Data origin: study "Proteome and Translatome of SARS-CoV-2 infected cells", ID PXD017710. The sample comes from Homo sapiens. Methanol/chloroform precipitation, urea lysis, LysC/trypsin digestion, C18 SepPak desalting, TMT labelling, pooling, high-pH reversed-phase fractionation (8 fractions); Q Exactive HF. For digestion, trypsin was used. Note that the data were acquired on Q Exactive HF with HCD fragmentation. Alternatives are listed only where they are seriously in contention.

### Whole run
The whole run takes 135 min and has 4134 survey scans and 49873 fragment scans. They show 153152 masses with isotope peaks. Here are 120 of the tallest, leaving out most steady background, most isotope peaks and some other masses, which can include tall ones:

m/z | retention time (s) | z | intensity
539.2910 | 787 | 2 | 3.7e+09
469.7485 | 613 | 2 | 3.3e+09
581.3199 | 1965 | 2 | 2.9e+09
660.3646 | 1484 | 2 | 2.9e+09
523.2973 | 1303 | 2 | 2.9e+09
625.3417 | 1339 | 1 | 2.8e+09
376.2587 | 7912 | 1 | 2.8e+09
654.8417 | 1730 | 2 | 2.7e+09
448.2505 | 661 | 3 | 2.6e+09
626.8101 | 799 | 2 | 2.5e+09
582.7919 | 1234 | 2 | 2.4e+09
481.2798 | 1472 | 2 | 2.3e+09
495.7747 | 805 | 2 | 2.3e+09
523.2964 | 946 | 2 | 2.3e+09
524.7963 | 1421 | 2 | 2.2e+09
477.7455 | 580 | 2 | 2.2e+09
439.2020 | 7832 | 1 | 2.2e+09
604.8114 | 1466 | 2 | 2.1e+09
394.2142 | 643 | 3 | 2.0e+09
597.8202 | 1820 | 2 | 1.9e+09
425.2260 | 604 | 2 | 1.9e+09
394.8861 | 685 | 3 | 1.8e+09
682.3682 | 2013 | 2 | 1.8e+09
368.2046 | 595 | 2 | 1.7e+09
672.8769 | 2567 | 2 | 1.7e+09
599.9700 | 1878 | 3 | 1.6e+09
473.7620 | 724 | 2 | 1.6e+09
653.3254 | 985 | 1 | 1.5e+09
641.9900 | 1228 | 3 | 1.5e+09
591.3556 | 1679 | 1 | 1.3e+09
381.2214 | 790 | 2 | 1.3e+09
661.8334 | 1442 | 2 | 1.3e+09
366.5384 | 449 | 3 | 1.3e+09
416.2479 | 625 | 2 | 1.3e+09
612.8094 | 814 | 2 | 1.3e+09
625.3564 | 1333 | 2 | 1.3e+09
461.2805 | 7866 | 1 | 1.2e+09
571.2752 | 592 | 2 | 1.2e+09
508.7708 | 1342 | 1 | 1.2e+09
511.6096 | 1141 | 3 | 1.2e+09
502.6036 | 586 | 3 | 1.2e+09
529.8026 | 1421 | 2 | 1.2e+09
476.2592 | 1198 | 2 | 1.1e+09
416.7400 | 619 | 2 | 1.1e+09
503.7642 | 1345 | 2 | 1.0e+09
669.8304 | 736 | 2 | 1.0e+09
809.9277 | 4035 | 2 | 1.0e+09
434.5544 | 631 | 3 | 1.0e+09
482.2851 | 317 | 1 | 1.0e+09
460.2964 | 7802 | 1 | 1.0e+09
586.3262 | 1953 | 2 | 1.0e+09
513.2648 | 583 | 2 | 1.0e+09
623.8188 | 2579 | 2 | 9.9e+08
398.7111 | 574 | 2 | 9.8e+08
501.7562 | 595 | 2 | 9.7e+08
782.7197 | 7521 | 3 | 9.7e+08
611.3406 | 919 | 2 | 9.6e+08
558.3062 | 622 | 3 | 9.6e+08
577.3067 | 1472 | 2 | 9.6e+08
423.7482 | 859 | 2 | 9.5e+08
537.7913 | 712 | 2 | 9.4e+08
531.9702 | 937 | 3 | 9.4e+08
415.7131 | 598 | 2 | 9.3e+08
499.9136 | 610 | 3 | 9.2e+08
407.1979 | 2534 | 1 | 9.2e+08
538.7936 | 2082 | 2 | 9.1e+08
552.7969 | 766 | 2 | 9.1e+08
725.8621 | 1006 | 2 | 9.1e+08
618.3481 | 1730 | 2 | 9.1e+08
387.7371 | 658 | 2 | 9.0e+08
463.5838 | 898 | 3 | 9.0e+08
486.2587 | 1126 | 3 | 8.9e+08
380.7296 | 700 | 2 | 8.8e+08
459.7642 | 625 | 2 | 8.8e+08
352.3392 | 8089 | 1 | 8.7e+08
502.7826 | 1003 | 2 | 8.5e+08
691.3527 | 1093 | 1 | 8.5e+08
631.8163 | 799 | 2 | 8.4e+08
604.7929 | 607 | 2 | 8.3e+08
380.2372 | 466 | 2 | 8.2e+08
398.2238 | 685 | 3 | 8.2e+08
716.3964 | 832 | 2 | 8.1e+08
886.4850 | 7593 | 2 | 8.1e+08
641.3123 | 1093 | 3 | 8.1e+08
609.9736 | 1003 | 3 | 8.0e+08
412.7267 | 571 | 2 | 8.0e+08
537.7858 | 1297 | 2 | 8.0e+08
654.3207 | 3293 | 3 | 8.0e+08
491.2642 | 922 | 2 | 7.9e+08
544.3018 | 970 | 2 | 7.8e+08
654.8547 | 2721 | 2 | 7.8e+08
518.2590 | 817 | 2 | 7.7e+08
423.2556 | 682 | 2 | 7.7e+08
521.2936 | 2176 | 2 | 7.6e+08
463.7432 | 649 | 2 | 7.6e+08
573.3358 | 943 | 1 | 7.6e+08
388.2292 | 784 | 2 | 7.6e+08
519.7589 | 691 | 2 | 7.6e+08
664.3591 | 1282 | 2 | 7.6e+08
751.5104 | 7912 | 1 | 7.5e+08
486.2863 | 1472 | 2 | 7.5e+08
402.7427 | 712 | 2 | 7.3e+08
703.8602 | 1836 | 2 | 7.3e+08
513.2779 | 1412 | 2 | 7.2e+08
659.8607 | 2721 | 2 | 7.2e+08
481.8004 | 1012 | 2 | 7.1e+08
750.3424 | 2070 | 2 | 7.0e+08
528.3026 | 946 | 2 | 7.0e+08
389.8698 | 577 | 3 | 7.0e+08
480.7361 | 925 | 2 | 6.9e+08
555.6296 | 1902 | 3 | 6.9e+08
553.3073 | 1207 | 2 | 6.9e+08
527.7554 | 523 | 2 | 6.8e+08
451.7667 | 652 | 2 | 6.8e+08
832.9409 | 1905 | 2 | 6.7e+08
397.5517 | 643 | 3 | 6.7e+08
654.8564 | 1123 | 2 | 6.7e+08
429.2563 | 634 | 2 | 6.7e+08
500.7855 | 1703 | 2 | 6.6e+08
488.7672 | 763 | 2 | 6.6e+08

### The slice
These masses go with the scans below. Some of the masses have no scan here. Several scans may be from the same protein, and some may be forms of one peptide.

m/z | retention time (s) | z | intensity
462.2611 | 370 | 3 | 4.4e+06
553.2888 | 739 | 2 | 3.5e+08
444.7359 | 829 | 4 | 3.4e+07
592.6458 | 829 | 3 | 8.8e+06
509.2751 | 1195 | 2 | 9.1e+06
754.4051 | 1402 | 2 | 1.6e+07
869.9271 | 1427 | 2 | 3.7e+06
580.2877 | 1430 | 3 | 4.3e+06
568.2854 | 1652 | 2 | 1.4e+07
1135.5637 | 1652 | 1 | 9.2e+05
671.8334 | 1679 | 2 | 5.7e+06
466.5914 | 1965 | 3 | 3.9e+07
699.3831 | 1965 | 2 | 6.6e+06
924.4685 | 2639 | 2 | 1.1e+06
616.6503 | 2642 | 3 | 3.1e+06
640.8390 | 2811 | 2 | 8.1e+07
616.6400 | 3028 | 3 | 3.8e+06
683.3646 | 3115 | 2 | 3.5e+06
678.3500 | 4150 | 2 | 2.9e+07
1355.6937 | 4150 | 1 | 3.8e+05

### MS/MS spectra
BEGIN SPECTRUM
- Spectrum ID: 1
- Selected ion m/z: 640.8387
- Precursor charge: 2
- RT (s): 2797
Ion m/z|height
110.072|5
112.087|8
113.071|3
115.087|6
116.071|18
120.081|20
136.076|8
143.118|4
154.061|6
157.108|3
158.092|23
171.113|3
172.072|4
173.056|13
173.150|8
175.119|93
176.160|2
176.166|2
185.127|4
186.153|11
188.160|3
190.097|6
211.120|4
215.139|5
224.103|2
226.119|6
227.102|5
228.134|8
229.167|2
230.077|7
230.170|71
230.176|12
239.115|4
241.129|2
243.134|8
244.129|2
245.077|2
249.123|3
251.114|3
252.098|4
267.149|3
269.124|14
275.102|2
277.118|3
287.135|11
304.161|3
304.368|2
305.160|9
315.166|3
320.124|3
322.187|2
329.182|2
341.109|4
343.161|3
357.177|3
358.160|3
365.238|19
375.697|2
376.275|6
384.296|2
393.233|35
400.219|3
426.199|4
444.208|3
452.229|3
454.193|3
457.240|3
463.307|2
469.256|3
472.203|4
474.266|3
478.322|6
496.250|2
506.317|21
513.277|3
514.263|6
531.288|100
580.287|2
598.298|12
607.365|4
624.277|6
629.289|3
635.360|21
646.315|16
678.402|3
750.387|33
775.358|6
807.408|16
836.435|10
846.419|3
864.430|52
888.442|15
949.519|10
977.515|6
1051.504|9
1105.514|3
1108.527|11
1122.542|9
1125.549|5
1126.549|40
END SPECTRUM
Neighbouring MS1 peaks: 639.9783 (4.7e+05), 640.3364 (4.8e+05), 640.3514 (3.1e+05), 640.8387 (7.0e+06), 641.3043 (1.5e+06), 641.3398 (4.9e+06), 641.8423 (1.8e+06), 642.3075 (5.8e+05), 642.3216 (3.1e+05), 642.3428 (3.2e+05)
Fragment annotation: {"112.087": "immonium R-NH3", "136.076": "immonium Y", "143.118": "int. GL-CO", "157.108": "y1-H2O", "158.092": "y1-NH3", "171.113": "int. GL", "173.056": "int. DG", "175.119": "y1", "215.139": "int. LE-CO", "228.134": "int. GGL", "230.077": "int. DGG", "230.170": "cleaved tag", "243.134": "int. LE", "245.077": "int. ED", "287.135": "y2-NH3", "304.161": "y2", "343.161": "int. DGGL", "357.177": "int. GGLE", "358.160": "int. LED", "365.238": "a1", "393.233": "b1", "400.219": "y3-NH3", "457.240": "y4-NH3", "474.266": "y4", "478.322": "a2", "506.317": "b2", "513.277": "y5-H2O", "514.263": "y5-NH3", "531.288": "y5", "607.365": "a3", "629.289": "y6-NH3", "635.360": "b3", "646.315": "y6", "750.387": "b4", "775.358": "y7", "807.408": "b5", "836.435": "a6", "846.419": "b6-H2O", "864.430": "b6", "888.442": "y8", "949.519": "a7", "977.515": "b7"}
Interpretation: (tmt)-YLEDGGLER
How sure: 99%
Also possible: none
Source protein: Epoxide hydrolase 1 (EPHX1, P07099)

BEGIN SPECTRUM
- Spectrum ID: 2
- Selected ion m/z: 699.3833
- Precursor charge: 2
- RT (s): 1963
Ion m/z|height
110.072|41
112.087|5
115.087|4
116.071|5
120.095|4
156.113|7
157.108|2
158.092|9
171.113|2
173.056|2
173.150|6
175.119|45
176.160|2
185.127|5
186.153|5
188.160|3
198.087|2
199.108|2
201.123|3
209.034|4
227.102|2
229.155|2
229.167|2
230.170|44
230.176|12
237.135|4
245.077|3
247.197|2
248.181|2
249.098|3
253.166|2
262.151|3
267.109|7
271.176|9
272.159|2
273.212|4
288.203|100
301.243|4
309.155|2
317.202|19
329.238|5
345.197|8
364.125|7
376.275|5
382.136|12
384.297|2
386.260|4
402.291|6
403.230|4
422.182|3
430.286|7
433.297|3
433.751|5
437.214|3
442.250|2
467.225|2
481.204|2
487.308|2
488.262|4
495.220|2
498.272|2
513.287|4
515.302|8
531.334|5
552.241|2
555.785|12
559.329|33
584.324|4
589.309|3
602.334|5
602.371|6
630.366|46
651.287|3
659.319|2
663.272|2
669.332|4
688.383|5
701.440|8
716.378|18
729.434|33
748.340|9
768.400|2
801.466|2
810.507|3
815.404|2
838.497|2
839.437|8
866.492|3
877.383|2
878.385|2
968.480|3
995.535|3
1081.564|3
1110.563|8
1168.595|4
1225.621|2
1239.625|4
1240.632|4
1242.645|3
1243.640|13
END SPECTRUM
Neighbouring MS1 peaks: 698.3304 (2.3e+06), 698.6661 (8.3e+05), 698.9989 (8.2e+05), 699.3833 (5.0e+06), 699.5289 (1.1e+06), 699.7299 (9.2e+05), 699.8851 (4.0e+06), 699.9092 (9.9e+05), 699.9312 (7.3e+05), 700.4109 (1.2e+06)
Fragment annotation: {"110.072": "immonium H", "112.087": "immonium R-NH3", "157.108": "y1-H2O", "158.092": "y1-NH3", "171.113": "int. AV", "175.119": "y1", "230.170": "cleaved tag", "237.135": "int. VH", "245.077": "int. ED", "249.098": "int. HE-H2O", "267.109": "int. HE", "271.176": "y2-NH3", "288.203": "y2", "317.202": "b1", "364.125": "int. HED-H2O", "382.136": "int. HED", "402.291": "a2", "403.230": "y3", "430.286": "b2", "433.751": "b6²⁺", "437.214": "int. EAVH", "481.204": "int. VHED", "495.220": "int. HEDI", "498.272": "b7²⁺", "531.334": "a3", "555.785": "b8²⁺", "559.329": "b3", "602.371": "a4", "630.366": "b4", "669.332": "y5", "701.440": "a5", "729.434": "b5", "768.400": "y6", "838.497": "a6", "839.437": "y7", "866.492": "b6", "968.480": "y8", "995.535": "b7", "1081.564": "y9", "1110.563": "b8"}
Interpretation: (tmt)-SIEAVHEDIR
How sure: 99%
Also possible: none
Source protein: Thymidylate kinase (DTYMK, P23919)

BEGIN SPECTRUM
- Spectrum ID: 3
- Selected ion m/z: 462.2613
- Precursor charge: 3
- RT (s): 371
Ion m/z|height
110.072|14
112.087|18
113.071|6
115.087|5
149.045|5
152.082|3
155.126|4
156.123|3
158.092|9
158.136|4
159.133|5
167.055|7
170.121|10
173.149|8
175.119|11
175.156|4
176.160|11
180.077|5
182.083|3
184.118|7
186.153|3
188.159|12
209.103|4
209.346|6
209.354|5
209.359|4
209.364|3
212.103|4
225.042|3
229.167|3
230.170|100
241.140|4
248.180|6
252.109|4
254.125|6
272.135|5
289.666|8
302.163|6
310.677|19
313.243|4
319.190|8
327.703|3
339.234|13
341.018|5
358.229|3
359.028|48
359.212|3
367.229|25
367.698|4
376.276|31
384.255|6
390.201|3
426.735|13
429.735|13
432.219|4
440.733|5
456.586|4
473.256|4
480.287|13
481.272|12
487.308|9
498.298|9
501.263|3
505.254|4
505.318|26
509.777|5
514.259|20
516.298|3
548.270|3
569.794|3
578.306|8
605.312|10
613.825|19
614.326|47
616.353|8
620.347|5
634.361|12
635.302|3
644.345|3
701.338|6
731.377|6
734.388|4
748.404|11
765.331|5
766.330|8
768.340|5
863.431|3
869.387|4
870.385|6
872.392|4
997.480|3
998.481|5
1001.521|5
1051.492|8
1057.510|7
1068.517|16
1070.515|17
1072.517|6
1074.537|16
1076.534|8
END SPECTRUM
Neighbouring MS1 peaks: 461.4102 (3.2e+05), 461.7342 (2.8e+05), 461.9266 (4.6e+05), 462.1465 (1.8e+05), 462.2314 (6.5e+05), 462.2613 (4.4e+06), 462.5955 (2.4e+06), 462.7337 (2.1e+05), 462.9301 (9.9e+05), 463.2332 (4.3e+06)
Fragment annotation: {"110.072": "immonium H", "112.087": "immonium R-NH3", "184.118": "b1²⁺", "230.170": "cleaved tag", "241.140": "b2²⁺", "310.677": "b3-NH3²⁺", "319.190": "b3²⁺", "339.234": "a1", "367.229": "b1", "367.698": "b4-NH3²⁺", "376.276": "y1", "432.219": "b5-NH3²⁺", "440.733": "b5²⁺", "456.586": "parent-NH3³⁺", "481.272": "b2", "487.308": "y2-H2O", "501.263": "y6-NH3²⁺", "505.254": "b6²⁺", "505.318": "y2", "509.777": "y6²⁺", "616.353": "y3-H2O", "620.347": "b3-NH3", "634.361": "y3", "731.377": "y4-NH3", "734.388": "b4-NH3", "748.404": "y4", "863.431": "b5-NH3", "1001.521": "y6-NH3"}
Interpretation: (tmt)-HNRNEEK(tmt)
How sure: 99%
Also possible: none
Source protein: Peptidyl-prolyl cis-trans isomerase G (PPIG, Q13427)

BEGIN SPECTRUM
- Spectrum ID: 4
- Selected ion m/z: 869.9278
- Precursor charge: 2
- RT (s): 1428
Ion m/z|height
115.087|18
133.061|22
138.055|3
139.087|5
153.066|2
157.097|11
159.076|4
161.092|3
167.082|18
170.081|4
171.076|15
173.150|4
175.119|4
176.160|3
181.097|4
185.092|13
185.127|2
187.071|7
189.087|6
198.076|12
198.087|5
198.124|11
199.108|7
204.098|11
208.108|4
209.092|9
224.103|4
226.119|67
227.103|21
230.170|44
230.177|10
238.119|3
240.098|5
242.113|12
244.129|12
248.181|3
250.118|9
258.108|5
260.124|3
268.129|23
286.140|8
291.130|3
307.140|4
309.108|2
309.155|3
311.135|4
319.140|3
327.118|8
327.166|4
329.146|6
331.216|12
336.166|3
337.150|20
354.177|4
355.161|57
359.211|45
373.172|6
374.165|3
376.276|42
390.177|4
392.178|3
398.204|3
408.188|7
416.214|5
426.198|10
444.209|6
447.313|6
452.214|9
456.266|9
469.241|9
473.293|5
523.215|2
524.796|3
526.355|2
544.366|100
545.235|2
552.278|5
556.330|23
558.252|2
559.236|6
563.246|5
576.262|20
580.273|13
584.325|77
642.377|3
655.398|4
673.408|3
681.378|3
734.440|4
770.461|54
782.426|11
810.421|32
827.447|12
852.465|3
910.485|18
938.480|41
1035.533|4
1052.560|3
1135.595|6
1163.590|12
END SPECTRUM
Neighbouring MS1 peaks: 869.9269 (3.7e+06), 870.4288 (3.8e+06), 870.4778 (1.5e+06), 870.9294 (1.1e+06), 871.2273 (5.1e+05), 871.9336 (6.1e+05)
Fragment annotation: {"133.061": "y1", "187.071": "y2-NH3", "204.098": "y2", "230.170": "cleaved tag", "242.113": "int. TSA-H2O", "260.124": "int. TSA", "268.129": "int. PST-H2O", "286.140": "int. PST", "291.130": "y3", "331.216": "a1", "337.150": "int. QPE-H2O", "354.177": "int. QPQ", "355.161": "int. QPE", "359.211": "b1", "373.172": "int. PSTS", "374.165": "y4-H2O", "392.178": "y4", "444.209": "int. PSTSA", "452.214": "int. PQPE", "456.266": "b2", "556.330": "a3", "558.252": "y6-H2O", "559.236": "y6-NH3", "576.262": "y6", "580.273": "int. PQPEQ", "584.325": "b3", "681.378": "b4", "782.426": "a5", "810.421": "b5", "910.485": "a6", "938.480": "b6", "1035.533": "b7", "1135.595": "a8", "1163.590": "b8"}
Interpretation: (tmt)-EPQPEQPQPSTSAN
How sure: 99%
Also possible: none
Source protein: ATP-dependent RNA helicase DDX24 (DDX24, Q9GZR7)

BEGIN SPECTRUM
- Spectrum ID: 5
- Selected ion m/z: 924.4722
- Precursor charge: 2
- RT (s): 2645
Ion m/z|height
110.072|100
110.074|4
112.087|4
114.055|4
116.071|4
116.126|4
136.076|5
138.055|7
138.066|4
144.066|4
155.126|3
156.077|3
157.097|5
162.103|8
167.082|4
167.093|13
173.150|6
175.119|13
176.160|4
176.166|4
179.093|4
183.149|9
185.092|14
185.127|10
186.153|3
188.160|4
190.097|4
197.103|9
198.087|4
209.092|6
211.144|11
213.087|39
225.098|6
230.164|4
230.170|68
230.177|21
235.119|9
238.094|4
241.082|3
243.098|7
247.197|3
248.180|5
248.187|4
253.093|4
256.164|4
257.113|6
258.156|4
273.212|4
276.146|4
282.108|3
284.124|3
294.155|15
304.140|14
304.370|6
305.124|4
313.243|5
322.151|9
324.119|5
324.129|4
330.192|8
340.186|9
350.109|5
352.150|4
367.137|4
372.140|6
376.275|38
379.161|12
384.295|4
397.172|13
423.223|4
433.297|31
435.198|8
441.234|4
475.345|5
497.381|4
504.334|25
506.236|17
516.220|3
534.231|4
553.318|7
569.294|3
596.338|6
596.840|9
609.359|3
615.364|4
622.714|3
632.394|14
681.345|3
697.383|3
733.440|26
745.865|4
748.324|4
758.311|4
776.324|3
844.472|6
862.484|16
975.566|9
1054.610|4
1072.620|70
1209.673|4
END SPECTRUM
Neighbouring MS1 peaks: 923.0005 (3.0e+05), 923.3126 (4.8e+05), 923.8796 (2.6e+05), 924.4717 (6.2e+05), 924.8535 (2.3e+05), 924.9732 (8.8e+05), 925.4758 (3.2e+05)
Fragment annotation: {"110.072": "immonium H", "114.055": "b1", "157.097": "int. PS-CO", "167.082": "int. PS-H2O", "183.149": "int. PL-CO", "185.092": "int. PS", "197.103": "int. SH-CO", "211.144": "int. PL", "213.087": "int. PD", "225.098": "int. SH", "230.170": "cleaved tag", "235.119": "int. HP", "243.098": "b2", "304.140": "int. PSH-H2O", "322.151": "int. PSH", "340.186": "int. PLE", "376.275": "y1", "397.172": "int. PDPS", "433.297": "y2", "441.234": "int. PLET", "504.334": "y3", "534.231": "int. PDPSH", "569.294": "int. PLETQ", "596.338": "y9-H2O²⁺", "596.840": "y9-H2O²⁺ 13C", "615.364": "y4-NH3", "632.394": "y4", "697.383": "y11²⁺", "733.440": "y5", "748.324": "a7", "758.311": "b7-H2O", "776.324": "b7", "844.472": "y6-H2O", "862.484": "y6", "975.566": "y7", "1054.610": "y8-H2O", "1072.620": "y8", "1209.673": "y9"}
Interpretation: (ac)-AEPDPSHPLETQAGK(tmt)
How sure: 99%
Also possible: none
Source protein: NAD-dependent protein deacetylase sirtuin-2 (SIRT2, Q8IXJ6)

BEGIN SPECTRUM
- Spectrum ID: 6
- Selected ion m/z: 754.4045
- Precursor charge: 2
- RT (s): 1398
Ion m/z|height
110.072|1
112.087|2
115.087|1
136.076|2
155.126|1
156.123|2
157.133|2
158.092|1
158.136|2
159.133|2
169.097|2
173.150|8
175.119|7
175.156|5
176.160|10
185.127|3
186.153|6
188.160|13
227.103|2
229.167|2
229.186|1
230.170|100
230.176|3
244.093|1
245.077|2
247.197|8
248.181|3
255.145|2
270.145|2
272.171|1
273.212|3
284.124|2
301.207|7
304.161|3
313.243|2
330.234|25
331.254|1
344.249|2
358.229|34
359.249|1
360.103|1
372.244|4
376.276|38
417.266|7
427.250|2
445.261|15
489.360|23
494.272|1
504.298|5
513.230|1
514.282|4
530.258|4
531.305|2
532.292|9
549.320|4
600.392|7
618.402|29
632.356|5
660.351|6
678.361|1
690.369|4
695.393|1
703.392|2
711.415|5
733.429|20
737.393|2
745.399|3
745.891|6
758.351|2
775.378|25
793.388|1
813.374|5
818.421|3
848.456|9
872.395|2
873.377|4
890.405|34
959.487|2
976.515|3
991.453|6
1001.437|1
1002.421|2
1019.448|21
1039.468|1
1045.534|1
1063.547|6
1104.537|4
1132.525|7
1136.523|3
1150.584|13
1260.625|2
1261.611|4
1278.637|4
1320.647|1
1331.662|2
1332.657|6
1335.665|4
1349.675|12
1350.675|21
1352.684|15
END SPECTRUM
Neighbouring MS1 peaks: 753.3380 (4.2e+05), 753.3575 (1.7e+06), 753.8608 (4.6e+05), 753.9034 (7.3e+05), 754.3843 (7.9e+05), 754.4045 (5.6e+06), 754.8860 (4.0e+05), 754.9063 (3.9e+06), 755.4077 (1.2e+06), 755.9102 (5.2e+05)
Fragment annotation: {"230.170": "cleaved tag", "244.093": "int. QD", "245.077": "int. N(deam)E", "330.234": "a1", "358.229": "b1", "359.249": "y1-NH3", "360.103": "int. DN(deam)E", "376.276": "y1", "417.266": "a2", "427.250": "b2-H2O", "445.261": "b2", "489.360": "y2", "504.298": "a3", "514.282": "b3-H2O", "532.292": "b3", "600.392": "y3-H2O", "618.402": "y3", "632.356": "a4", "660.351": "b4", "733.429": "y4", "745.399": "parent-H2O²⁺", "745.891": "parent-NH3²⁺", "758.351": "b5-NH3", "775.378": "b5", "848.456": "y5", "872.395": "b6-H2O", "873.377": "b6-NH3", "890.405": "b6", "959.487": "y6-NH3", "976.515": "y6", "991.453": "a7", "1001.437": "b7-H2O", "1002.421": "b7-NH3", "1019.448": "b7", "1045.534": "y7-H2O", "1063.547": "y7", "1104.537": "a8", "1132.525": "b8", "1150.584": "y8"}
Interpretation: (tmt)-QSSQDN(deam)ELK(tmt)
How sure: 99%
Also possible: none
Source protein: Peptidyl-prolyl cis-trans isomerase G (PPIG, Q13427)

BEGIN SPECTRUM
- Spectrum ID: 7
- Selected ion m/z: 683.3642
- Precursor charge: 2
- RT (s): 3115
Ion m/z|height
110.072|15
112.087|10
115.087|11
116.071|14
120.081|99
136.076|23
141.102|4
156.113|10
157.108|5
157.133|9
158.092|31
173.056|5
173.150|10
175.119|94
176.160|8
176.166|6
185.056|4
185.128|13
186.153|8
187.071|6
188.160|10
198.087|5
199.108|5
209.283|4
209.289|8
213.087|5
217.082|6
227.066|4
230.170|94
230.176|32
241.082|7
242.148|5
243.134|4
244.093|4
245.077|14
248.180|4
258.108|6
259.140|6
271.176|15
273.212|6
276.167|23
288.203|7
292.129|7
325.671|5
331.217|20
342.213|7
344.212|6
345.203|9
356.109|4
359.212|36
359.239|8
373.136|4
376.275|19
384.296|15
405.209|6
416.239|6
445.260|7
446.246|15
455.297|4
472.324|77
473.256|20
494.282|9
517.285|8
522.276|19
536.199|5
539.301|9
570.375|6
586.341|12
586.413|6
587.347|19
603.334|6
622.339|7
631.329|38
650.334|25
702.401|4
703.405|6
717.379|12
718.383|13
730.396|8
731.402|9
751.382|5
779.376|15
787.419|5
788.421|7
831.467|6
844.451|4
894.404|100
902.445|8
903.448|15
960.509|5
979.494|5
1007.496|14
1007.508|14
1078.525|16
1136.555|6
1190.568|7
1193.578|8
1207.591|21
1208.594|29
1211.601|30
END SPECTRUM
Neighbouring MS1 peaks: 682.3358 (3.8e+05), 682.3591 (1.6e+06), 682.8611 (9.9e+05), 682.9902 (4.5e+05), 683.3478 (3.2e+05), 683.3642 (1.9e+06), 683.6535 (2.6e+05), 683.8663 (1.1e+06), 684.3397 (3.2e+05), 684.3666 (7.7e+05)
Fragment annotation: {"112.087": "immonium R-NH3", "136.076": "immonium Y", "157.108": "y1-H2O", "158.092": "y1-NH3", "175.119": "y1", "230.170": "cleaved tag", "271.176": "y2-NH3", "288.203": "y2", "331.217": "a1", "342.213": "y3-NH3", "359.212": "b1", "359.239": "y3", "373.136": "int. QED", "455.297": "y4-NH3", "472.324": "y4", "494.282": "a2", "522.276": "b2", "536.199": "int. YQED", "587.347": "y5", "622.339": "a3", "650.334": "b3", "751.382": "a4", "779.376": "b4", "844.451": "y7", "894.404": "b5", "979.494": "a6", "1007.496": "b6", "1007.508": "y8", "1078.525": "b7"}
Interpretation: (tmt)-EYQEDLALR
How sure: 99%
Also possible: none
Source protein: RanBP-type and C3HC4-type zinc finger-containing protein 1 (RBCK1, Q9BYM8)

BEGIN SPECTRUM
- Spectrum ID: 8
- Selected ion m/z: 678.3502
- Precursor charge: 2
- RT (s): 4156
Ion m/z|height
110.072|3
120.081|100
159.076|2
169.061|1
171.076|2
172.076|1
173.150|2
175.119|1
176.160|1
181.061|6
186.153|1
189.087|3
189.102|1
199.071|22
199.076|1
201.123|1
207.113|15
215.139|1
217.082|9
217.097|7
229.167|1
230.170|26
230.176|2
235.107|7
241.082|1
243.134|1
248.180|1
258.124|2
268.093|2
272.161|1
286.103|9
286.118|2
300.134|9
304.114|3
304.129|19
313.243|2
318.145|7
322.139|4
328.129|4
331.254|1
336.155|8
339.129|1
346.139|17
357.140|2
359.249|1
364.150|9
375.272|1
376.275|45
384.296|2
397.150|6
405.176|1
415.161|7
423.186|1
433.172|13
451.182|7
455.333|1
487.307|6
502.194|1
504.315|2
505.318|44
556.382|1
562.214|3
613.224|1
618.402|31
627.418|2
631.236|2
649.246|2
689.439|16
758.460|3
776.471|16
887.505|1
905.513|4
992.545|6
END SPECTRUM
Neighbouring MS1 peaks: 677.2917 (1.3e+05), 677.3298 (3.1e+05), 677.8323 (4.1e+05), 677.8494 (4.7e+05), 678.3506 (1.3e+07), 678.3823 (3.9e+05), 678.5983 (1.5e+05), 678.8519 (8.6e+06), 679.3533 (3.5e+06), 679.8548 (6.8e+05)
Fragment annotation: {"120.081": "immonium F", "159.076": "int. SA", "189.087": "a2", "199.071": "b2-H2O", "207.113": "int. SF-CO", "215.139": "int. LE-CO", "217.082": "b2", "217.097": "int. SF-H2O", "230.170": "cleaved tag", "235.107": "int. SF", "243.134": "int. LE", "272.161": "int. SAL", "286.103": "int. SES-H2O", "304.114": "int. SES", "304.129": "int. SFS-H2O", "322.139": "int. SFS", "336.155": "a3", "346.139": "b3-H2O", "359.249": "y1-NH3", "364.150": "b3", "376.275": "y1", "423.186": "a4", "433.172": "b4-H2O", "451.182": "b4", "487.307": "y2-H2O", "505.318": "y2", "562.214": "b5-H2O", "618.402": "y3", "649.246": "b6-H2O", "689.439": "y4", "758.460": "y5-H2O", "776.471": "y5", "887.505": "y6-H2O", "905.513": "y6", "992.545": "y7"}
Interpretation: (ac)-SSFSESALEK(tmt)
How sure: 99%
Also possible: none
Source protein: Regulation of nuclear pre-mRNA domain-containing protein 1B (RPRD1B, Q9NQG5)

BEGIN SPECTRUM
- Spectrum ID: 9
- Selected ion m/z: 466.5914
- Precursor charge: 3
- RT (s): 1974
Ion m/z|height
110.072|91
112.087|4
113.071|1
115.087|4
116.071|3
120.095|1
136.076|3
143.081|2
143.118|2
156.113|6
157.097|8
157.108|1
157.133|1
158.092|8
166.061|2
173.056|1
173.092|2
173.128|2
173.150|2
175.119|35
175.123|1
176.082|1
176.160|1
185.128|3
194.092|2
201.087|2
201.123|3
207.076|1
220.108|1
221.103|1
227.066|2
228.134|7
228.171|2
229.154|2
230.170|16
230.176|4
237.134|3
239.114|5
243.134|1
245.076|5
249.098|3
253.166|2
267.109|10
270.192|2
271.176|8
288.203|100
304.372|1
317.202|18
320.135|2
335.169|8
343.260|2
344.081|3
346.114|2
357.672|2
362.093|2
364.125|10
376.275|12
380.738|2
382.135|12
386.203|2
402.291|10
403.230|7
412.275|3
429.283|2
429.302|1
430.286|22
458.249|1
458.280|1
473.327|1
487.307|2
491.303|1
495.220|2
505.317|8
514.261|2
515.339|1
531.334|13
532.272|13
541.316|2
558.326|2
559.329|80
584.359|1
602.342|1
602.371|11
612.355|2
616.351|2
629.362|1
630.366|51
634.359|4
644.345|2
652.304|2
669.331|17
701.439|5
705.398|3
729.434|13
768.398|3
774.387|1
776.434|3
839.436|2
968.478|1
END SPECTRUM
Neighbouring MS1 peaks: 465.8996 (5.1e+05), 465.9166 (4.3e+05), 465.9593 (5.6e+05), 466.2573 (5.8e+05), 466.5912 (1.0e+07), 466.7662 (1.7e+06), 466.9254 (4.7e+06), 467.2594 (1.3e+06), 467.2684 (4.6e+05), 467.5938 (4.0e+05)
The same neutral mass as scan 2, in a different charge state and at about the same time. Recurring here: that scan's b5, y1, y2, y3, y5, y6, y7 and y8.
Fragment annotation: {"110.072": "immonium H", "112.087": "immonium R-NH3", "157.108": "y1-H2O", "158.092": "y1-NH3", "173.092": "int. EA-CO", "175.119": "y1", "201.087": "int. EA", "227.066": "int. ED-H2O", "230.170": "cleaved tag", "237.134": "int. VH", "239.114": "int. HE-CO", "243.134": "int. IE", "245.076": "int. ED", "249.098": "int. HE-H2O", "267.109": "int. HE", "270.192": "y2-H2O", "271.176": "y2-NH3", "288.203": "y2", "317.202": "b1", "335.169": "y5²⁺", "364.125": "int. HED-H2O", "382.135": "int. HED", "386.203": "y3-NH3", "402.291": "a2", "403.230": "y3", "412.275": "b2-H2O", "430.286": "b2", "495.220": "int. HEDI", "514.261": "y4-H2O", "531.334": "a3", "532.272": "y4", "541.316": "b3-H2O", "559.329": "b3", "602.371": "a4", "612.355": "b4-H2O", "630.366": "b4", "652.304": "y5-NH3", "669.331": "y5", "701.439": "a5", "729.434": "b5", "768.398": "y6", "839.436": "y7", "968.478": "y8"}
Interpretation: (tmt)-SIEAVHEDIR
How sure: 99%
Also possible: none
Source protein: Thymidylate kinase (DTYMK, P23919)

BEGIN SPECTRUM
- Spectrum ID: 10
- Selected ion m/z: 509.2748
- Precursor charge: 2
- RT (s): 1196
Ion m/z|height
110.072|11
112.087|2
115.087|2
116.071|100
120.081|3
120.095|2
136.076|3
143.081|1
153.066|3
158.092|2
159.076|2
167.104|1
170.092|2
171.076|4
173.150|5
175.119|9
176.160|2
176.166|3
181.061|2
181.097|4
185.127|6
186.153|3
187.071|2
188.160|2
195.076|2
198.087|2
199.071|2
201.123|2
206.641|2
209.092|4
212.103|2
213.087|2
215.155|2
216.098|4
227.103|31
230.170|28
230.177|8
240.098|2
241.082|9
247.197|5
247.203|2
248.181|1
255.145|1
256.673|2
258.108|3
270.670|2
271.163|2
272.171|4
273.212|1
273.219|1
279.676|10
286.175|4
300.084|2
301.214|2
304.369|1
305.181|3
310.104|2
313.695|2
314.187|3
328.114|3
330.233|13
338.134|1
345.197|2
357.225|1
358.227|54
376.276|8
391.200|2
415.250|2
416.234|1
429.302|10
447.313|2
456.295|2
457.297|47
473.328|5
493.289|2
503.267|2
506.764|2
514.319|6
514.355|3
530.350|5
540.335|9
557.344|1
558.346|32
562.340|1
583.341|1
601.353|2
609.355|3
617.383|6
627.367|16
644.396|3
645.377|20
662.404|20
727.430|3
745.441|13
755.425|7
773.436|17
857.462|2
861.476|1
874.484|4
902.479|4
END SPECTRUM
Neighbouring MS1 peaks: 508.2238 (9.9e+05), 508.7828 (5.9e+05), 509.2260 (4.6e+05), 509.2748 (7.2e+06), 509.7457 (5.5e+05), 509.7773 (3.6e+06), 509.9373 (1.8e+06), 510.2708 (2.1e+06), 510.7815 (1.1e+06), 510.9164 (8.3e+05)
Fragment annotation: {"116.071": "y1", "198.087": "int. SQ-H2O", "201.123": "int. VT", "216.098": "int. SQ", "227.103": "y2-H2O", "230.170": "cleaved tag", "240.098": "int. QE-H2O", "258.108": "int. QE", "330.233": "a1", "358.227": "b1", "429.302": "a2", "457.297": "b2", "530.350": "a3", "540.335": "b3-H2O", "558.346": "b3", "617.383": "a4", "627.367": "b4-H2O", "645.377": "b4", "745.441": "a5", "755.425": "b5-H2O", "773.436": "b5", "874.484": "a6", "902.479": "b6"}
Interpretation: (tmt)-QVTSQEP
How sure: 99%
Also possible: none
Source protein: Ubiquitin-conjugating enzyme E2 C (UBE2C, O00762)

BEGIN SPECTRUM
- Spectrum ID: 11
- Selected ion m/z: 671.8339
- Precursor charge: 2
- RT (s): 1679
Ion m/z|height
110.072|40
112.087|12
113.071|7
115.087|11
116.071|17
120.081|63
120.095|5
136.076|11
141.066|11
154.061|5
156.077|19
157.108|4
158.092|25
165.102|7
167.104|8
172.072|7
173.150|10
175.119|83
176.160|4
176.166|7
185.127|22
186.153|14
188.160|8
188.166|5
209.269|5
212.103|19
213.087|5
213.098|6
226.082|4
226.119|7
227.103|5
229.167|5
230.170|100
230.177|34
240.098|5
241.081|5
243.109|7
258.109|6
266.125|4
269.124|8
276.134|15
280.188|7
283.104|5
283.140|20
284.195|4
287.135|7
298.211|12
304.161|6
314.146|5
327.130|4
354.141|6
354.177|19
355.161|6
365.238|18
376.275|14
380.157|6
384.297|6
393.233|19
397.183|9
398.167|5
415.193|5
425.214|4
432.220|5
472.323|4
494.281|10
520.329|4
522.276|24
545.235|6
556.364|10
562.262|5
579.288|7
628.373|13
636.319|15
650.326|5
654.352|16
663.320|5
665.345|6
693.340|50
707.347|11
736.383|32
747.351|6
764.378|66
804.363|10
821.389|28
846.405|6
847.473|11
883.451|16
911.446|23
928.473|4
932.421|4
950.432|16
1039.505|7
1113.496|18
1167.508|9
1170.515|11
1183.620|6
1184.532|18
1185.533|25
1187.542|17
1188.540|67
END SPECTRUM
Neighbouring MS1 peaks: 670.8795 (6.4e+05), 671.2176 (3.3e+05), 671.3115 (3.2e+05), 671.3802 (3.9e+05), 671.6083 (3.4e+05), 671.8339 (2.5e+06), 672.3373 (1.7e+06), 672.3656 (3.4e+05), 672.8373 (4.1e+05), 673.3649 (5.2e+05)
Fragment annotation: {"112.087": "immonium R-NH3", "120.081": "immonium F", "136.076": "immonium Y", "157.108": "y1-H2O", "158.092": "y1-NH3", "175.119": "y1", "230.170": "cleaved tag", "243.109": "int. NGA", "276.134": "int. GAF", "287.135": "y2-NH3", "304.161": "y2", "354.177": "y6²⁺", "365.238": "a1", "393.233": "b1", "415.193": "y3-NH3", "432.220": "y3", "494.281": "a2", "522.276": "b2", "562.262": "y4-NH3", "579.288": "y4", "636.319": "b3", "650.326": "y5", "663.320": "parent-NH3²⁺", "665.345": "a4", "693.340": "b4", "707.347": "y6", "736.383": "a5", "747.351": "b5-NH3", "764.378": "b5", "804.363": "y7-NH3", "821.389": "y7", "883.451": "a6", "911.446": "b6", "932.421": "y8-H2O", "950.432": "y8", "1039.505": "b7"}
Interpretation: (tmt)-YENGAFQER
How sure: 99%
Also possible: none
Source protein: Thymidylate kinase (DTYMK, P23919)

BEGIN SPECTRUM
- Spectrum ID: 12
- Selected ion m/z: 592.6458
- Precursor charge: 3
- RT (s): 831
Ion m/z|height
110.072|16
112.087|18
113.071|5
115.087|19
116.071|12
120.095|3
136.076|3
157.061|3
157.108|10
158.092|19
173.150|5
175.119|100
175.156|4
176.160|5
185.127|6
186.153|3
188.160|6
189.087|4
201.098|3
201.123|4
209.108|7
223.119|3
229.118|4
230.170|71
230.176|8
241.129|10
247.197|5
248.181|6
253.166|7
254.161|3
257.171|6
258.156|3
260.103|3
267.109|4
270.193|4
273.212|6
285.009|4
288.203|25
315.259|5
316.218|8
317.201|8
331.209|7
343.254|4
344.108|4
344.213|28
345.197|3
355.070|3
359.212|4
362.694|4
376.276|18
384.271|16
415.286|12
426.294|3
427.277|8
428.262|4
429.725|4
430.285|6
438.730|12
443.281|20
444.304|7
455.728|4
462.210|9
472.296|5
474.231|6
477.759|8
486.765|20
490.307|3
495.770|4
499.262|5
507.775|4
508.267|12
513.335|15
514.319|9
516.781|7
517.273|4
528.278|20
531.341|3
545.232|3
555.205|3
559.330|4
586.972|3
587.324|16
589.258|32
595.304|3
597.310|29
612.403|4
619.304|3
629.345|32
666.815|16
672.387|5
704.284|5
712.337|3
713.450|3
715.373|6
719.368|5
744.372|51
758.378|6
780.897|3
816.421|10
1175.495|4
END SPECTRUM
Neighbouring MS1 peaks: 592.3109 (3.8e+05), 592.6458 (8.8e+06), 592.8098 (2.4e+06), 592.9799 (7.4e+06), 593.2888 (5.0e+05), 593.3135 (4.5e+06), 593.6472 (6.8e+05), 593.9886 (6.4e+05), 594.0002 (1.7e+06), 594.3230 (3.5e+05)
Fragment annotation: {"112.087": "immonium R-NH3", "157.108": "y1-H2O", "158.092": "y1-NH3", "175.119": "y1", "230.170": "cleaved tag", "316.218": "a1", "344.213": "b1", "415.286": "a2", "426.294": "y3-H2O", "427.277": "y3-NH3", "443.281": "b2", "444.304": "y3", "474.231": "int. TRSE", "507.775": "y8-H2O²⁺", "508.267": "y8-NH3²⁺", "514.319": "b3", "516.781": "y8²⁺", "559.330": "y4", "586.972": "parent-NH3³⁺", "629.345": "b4", "666.815": "b10²⁺", "744.372": "b5", "758.378": "y6-NH3"}
Interpretation: (tmt)-NVADDTRSEDLRR
How sure: 99%
Also possible: none
Source protein: Serine/arginine-rich splicing factor 10 (SRSF10, O75494)

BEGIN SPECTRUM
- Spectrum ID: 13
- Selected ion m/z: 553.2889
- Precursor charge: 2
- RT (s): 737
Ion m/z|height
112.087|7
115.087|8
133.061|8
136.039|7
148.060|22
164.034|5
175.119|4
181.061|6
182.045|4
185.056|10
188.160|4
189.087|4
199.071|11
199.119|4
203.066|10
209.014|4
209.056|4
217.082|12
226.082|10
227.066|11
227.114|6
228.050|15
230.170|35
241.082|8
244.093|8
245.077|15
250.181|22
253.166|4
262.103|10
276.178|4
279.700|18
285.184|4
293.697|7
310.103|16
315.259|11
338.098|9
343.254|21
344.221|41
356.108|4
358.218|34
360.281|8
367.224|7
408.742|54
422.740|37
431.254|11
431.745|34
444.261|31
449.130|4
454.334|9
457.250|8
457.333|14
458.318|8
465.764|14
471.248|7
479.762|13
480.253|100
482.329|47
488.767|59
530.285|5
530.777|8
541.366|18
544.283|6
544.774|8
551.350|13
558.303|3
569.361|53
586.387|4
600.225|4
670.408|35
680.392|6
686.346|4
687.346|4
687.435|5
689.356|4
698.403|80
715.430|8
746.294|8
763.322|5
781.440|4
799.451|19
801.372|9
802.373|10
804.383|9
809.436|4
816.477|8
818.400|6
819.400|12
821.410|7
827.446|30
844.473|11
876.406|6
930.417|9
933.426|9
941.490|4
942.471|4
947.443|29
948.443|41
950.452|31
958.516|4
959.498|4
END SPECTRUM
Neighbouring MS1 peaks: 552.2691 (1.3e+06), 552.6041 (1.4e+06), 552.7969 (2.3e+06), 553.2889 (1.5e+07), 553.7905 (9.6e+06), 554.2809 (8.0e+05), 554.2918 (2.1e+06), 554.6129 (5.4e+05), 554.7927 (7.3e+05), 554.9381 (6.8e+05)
Fragment annotation: {"112.087": "immonium R-NH3", "148.060": "y1", "230.170": "cleaved tag", "244.093": "y2-H2O", "245.077": "y2-NH3", "262.103": "y2", "315.259": "a1", "343.254": "b1", "358.218": "b4²⁺", "422.740": "b5²⁺", "471.248": "b6-NH3²⁺", "479.762": "b6²⁺", "482.329": "b2-NH3", "544.283": "parent-H2O²⁺", "544.774": "parent-NH3²⁺", "569.361": "b3-NH3", "586.387": "b3", "687.435": "a4", "698.403": "b4-NH3", "715.430": "b4", "746.294": "y6-NH3", "763.322": "y6", "816.477": "a5", "827.446": "b5-NH3", "844.473": "b5", "941.490": "b6-NH3", "958.516": "b6"}
Interpretation: (tmt)-LRSEENE
How sure: 95%
Also possible: none
Source protein: Large ribosomal subunit protein eL32 (RPL32, P62910)

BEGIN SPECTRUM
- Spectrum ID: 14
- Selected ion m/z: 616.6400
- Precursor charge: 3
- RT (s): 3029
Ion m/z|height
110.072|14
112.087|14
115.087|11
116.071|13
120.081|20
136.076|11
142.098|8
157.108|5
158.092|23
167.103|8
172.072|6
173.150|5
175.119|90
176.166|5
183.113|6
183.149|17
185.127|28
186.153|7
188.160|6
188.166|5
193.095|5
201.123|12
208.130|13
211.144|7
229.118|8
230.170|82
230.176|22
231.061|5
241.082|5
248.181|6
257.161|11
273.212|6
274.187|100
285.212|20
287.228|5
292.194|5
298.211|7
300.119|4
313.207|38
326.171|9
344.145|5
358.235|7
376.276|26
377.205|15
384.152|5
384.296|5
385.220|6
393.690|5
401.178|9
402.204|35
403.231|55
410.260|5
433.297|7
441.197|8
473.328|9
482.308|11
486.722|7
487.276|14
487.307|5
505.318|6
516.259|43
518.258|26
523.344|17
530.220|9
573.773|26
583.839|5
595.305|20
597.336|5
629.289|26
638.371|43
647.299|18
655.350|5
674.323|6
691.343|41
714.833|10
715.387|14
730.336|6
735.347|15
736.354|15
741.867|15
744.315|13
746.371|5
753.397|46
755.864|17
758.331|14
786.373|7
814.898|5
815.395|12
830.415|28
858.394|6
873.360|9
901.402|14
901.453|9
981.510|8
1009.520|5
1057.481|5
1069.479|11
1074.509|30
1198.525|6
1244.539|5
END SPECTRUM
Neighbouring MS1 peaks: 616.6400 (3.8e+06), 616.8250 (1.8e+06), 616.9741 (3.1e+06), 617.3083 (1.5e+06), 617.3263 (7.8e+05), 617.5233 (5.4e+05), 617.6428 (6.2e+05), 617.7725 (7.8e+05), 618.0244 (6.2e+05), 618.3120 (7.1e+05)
Fragment annotation: {"112.087": "immonium R-NH3", "157.108": "y1-H2O", "158.092": "y1-NH3", "175.119": "y1", "230.170": "cleaved tag", "257.161": "y2-NH3", "274.187": "y2", "326.171": "int. PLD", "344.145": "int. LDD", "377.205": "b1", "385.220": "y3-H2O", "393.690": "y6-NH3²⁺", "401.178": "int. DRE", "402.204": "y6²⁺", "403.231": "y3", "410.260": "b2-CH4SO", "441.197": "int. PLDD", "516.259": "y8²⁺", "518.258": "y4", "523.344": "b3-CH4SO", "530.220": "int. REDE", "573.773": "y9²⁺", "595.305": "parent-CH4SO³⁺", "629.289": "y5-H2O", "638.371": "b4-CH4SO", "647.299": "y5", "714.833": "b10-NH3²⁺", "736.354": "y12²⁺", "753.397": "b5-CH4SO", "786.373": "y6-NH3", "901.402": "y7-NH3", "981.510": "b7-CH4SO", "1244.539": "y10-NH3"}
Interpretation: (tmt)-M(ox)PLDDLDREDEVR
How sure: 99%
Also possible: none
Source protein: Nuclear pore complex protein Nup107 (NUP107, P57740)

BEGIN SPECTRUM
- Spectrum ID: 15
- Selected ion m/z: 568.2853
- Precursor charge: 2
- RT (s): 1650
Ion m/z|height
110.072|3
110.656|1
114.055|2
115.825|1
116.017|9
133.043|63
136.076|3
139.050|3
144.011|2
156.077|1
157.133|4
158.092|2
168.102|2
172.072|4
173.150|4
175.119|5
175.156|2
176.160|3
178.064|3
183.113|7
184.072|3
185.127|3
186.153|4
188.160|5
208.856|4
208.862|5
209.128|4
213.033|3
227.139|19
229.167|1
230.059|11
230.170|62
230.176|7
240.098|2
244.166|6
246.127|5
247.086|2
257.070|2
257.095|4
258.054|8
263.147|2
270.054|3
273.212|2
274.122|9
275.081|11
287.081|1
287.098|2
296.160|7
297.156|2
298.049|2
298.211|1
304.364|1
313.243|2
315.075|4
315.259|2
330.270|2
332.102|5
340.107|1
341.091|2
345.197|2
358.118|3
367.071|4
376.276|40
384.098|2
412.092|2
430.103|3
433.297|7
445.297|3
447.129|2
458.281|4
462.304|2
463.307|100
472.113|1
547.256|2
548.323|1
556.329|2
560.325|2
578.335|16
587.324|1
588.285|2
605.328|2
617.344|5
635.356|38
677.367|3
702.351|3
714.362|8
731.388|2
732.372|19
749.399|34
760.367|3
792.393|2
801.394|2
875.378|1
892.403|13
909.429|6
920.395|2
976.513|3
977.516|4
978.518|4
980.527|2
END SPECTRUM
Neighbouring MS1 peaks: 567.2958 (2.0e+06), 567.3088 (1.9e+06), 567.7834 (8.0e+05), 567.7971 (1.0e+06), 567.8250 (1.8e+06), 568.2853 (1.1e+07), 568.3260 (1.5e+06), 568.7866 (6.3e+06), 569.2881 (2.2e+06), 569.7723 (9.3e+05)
Fragment annotation: {"114.055": "b1", "133.043": "immonium C(cam)", "172.072": "int. NG", "209.128": "b2-H2O", "227.139": "b2", "230.170": "cleaved tag", "246.127": "int. LC(cam)-CO", "247.086": "int. C(cam)N-CO", "274.122": "int. LC(cam)", "275.081": "int. C(cam)N", "287.098": "int. NGD", "332.102": "int. C(cam)NG", "376.276": "y1", "445.297": "y2-H2O", "447.129": "int. C(cam)NGD", "463.307": "y2", "560.325": "y3-H2O", "578.335": "y3", "617.344": "y4-H2O", "635.356": "y4", "731.388": "y5-H2O", "732.372": "y5-NH3", "749.399": "y5", "892.403": "y6-NH3", "909.429": "y6"}
Interpretation: (ac)-ALC(cam)NGDSK(tmt)
How sure: 99%
Also possible: none
Source protein: GMP synthase [glutamine-hydrolyzing] (GMPS, P49915)

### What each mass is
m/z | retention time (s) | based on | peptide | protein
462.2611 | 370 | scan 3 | (tmt)-HNRNEEK(tmt) | PPIG
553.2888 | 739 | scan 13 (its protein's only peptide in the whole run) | (tmt)-LRSEENE | RPL32 (rests on one peptide)
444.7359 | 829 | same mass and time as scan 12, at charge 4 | (tmt)-NVADDTRSEDLRR | SRSF10
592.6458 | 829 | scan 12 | (tmt)-NVADDTRSEDLRR | SRSF10
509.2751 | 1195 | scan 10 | (tmt)-QVTSQEP | UBE2C
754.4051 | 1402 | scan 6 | (tmt)-QSSQDN(deam)ELK(tmt) | PPIG
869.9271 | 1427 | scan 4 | (tmt)-EPQPEQPQPSTSAN | DDX24
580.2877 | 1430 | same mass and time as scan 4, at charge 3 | (tmt)-EPQPEQPQPSTSAN | DDX24
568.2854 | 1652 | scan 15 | (ac)-ALC(cam)NGDSK(tmt) | GMPS
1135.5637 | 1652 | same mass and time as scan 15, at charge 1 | (ac)-ALC(cam)NGDSK(tmt) | GMPS
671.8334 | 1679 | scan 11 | (tmt)-YENGAFQER | DTYMK
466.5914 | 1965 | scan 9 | (tmt)-SIEAVHEDIR | DTYMK
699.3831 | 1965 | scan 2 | (tmt)-SIEAVHEDIR | DTYMK
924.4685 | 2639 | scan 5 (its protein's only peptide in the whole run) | (ac)-AEPDPSHPLETQAGK(tmt) | SIRT2 (rests on one peptide)
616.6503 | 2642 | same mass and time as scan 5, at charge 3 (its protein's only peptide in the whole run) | (ac)-AEPDPSHPLETQAGK(tmt) | SIRT2 (rests on one peptide)
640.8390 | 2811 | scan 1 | (tmt)-YLEDGGLER | EPHX1
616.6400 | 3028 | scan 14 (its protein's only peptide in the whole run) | (tmt)-M(ox)PLDDLDREDEVR | NUP107 (rests on one peptide)
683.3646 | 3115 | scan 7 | (tmt)-EYQEDLALR | RBCK1
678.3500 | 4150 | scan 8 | (ac)-SSFSESALEK(tmt) | RPRD1B
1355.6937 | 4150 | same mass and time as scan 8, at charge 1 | (ac)-SSFSESALEK(tmt) | RPRD1B

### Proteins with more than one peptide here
- Scans 2, 9 and 11: 2 peptides of Thymidylate kinase (DTYMK, P23919). These scans cover residues 151-159 and 183-192 of its 212 residues.
- Scans 3 and 6: 2 peptides of Peptidyl-prolyl cis-trans isomerase G (PPIG, Q13427). These scans cover residues 477-483 and 694-702 of its 754 residues.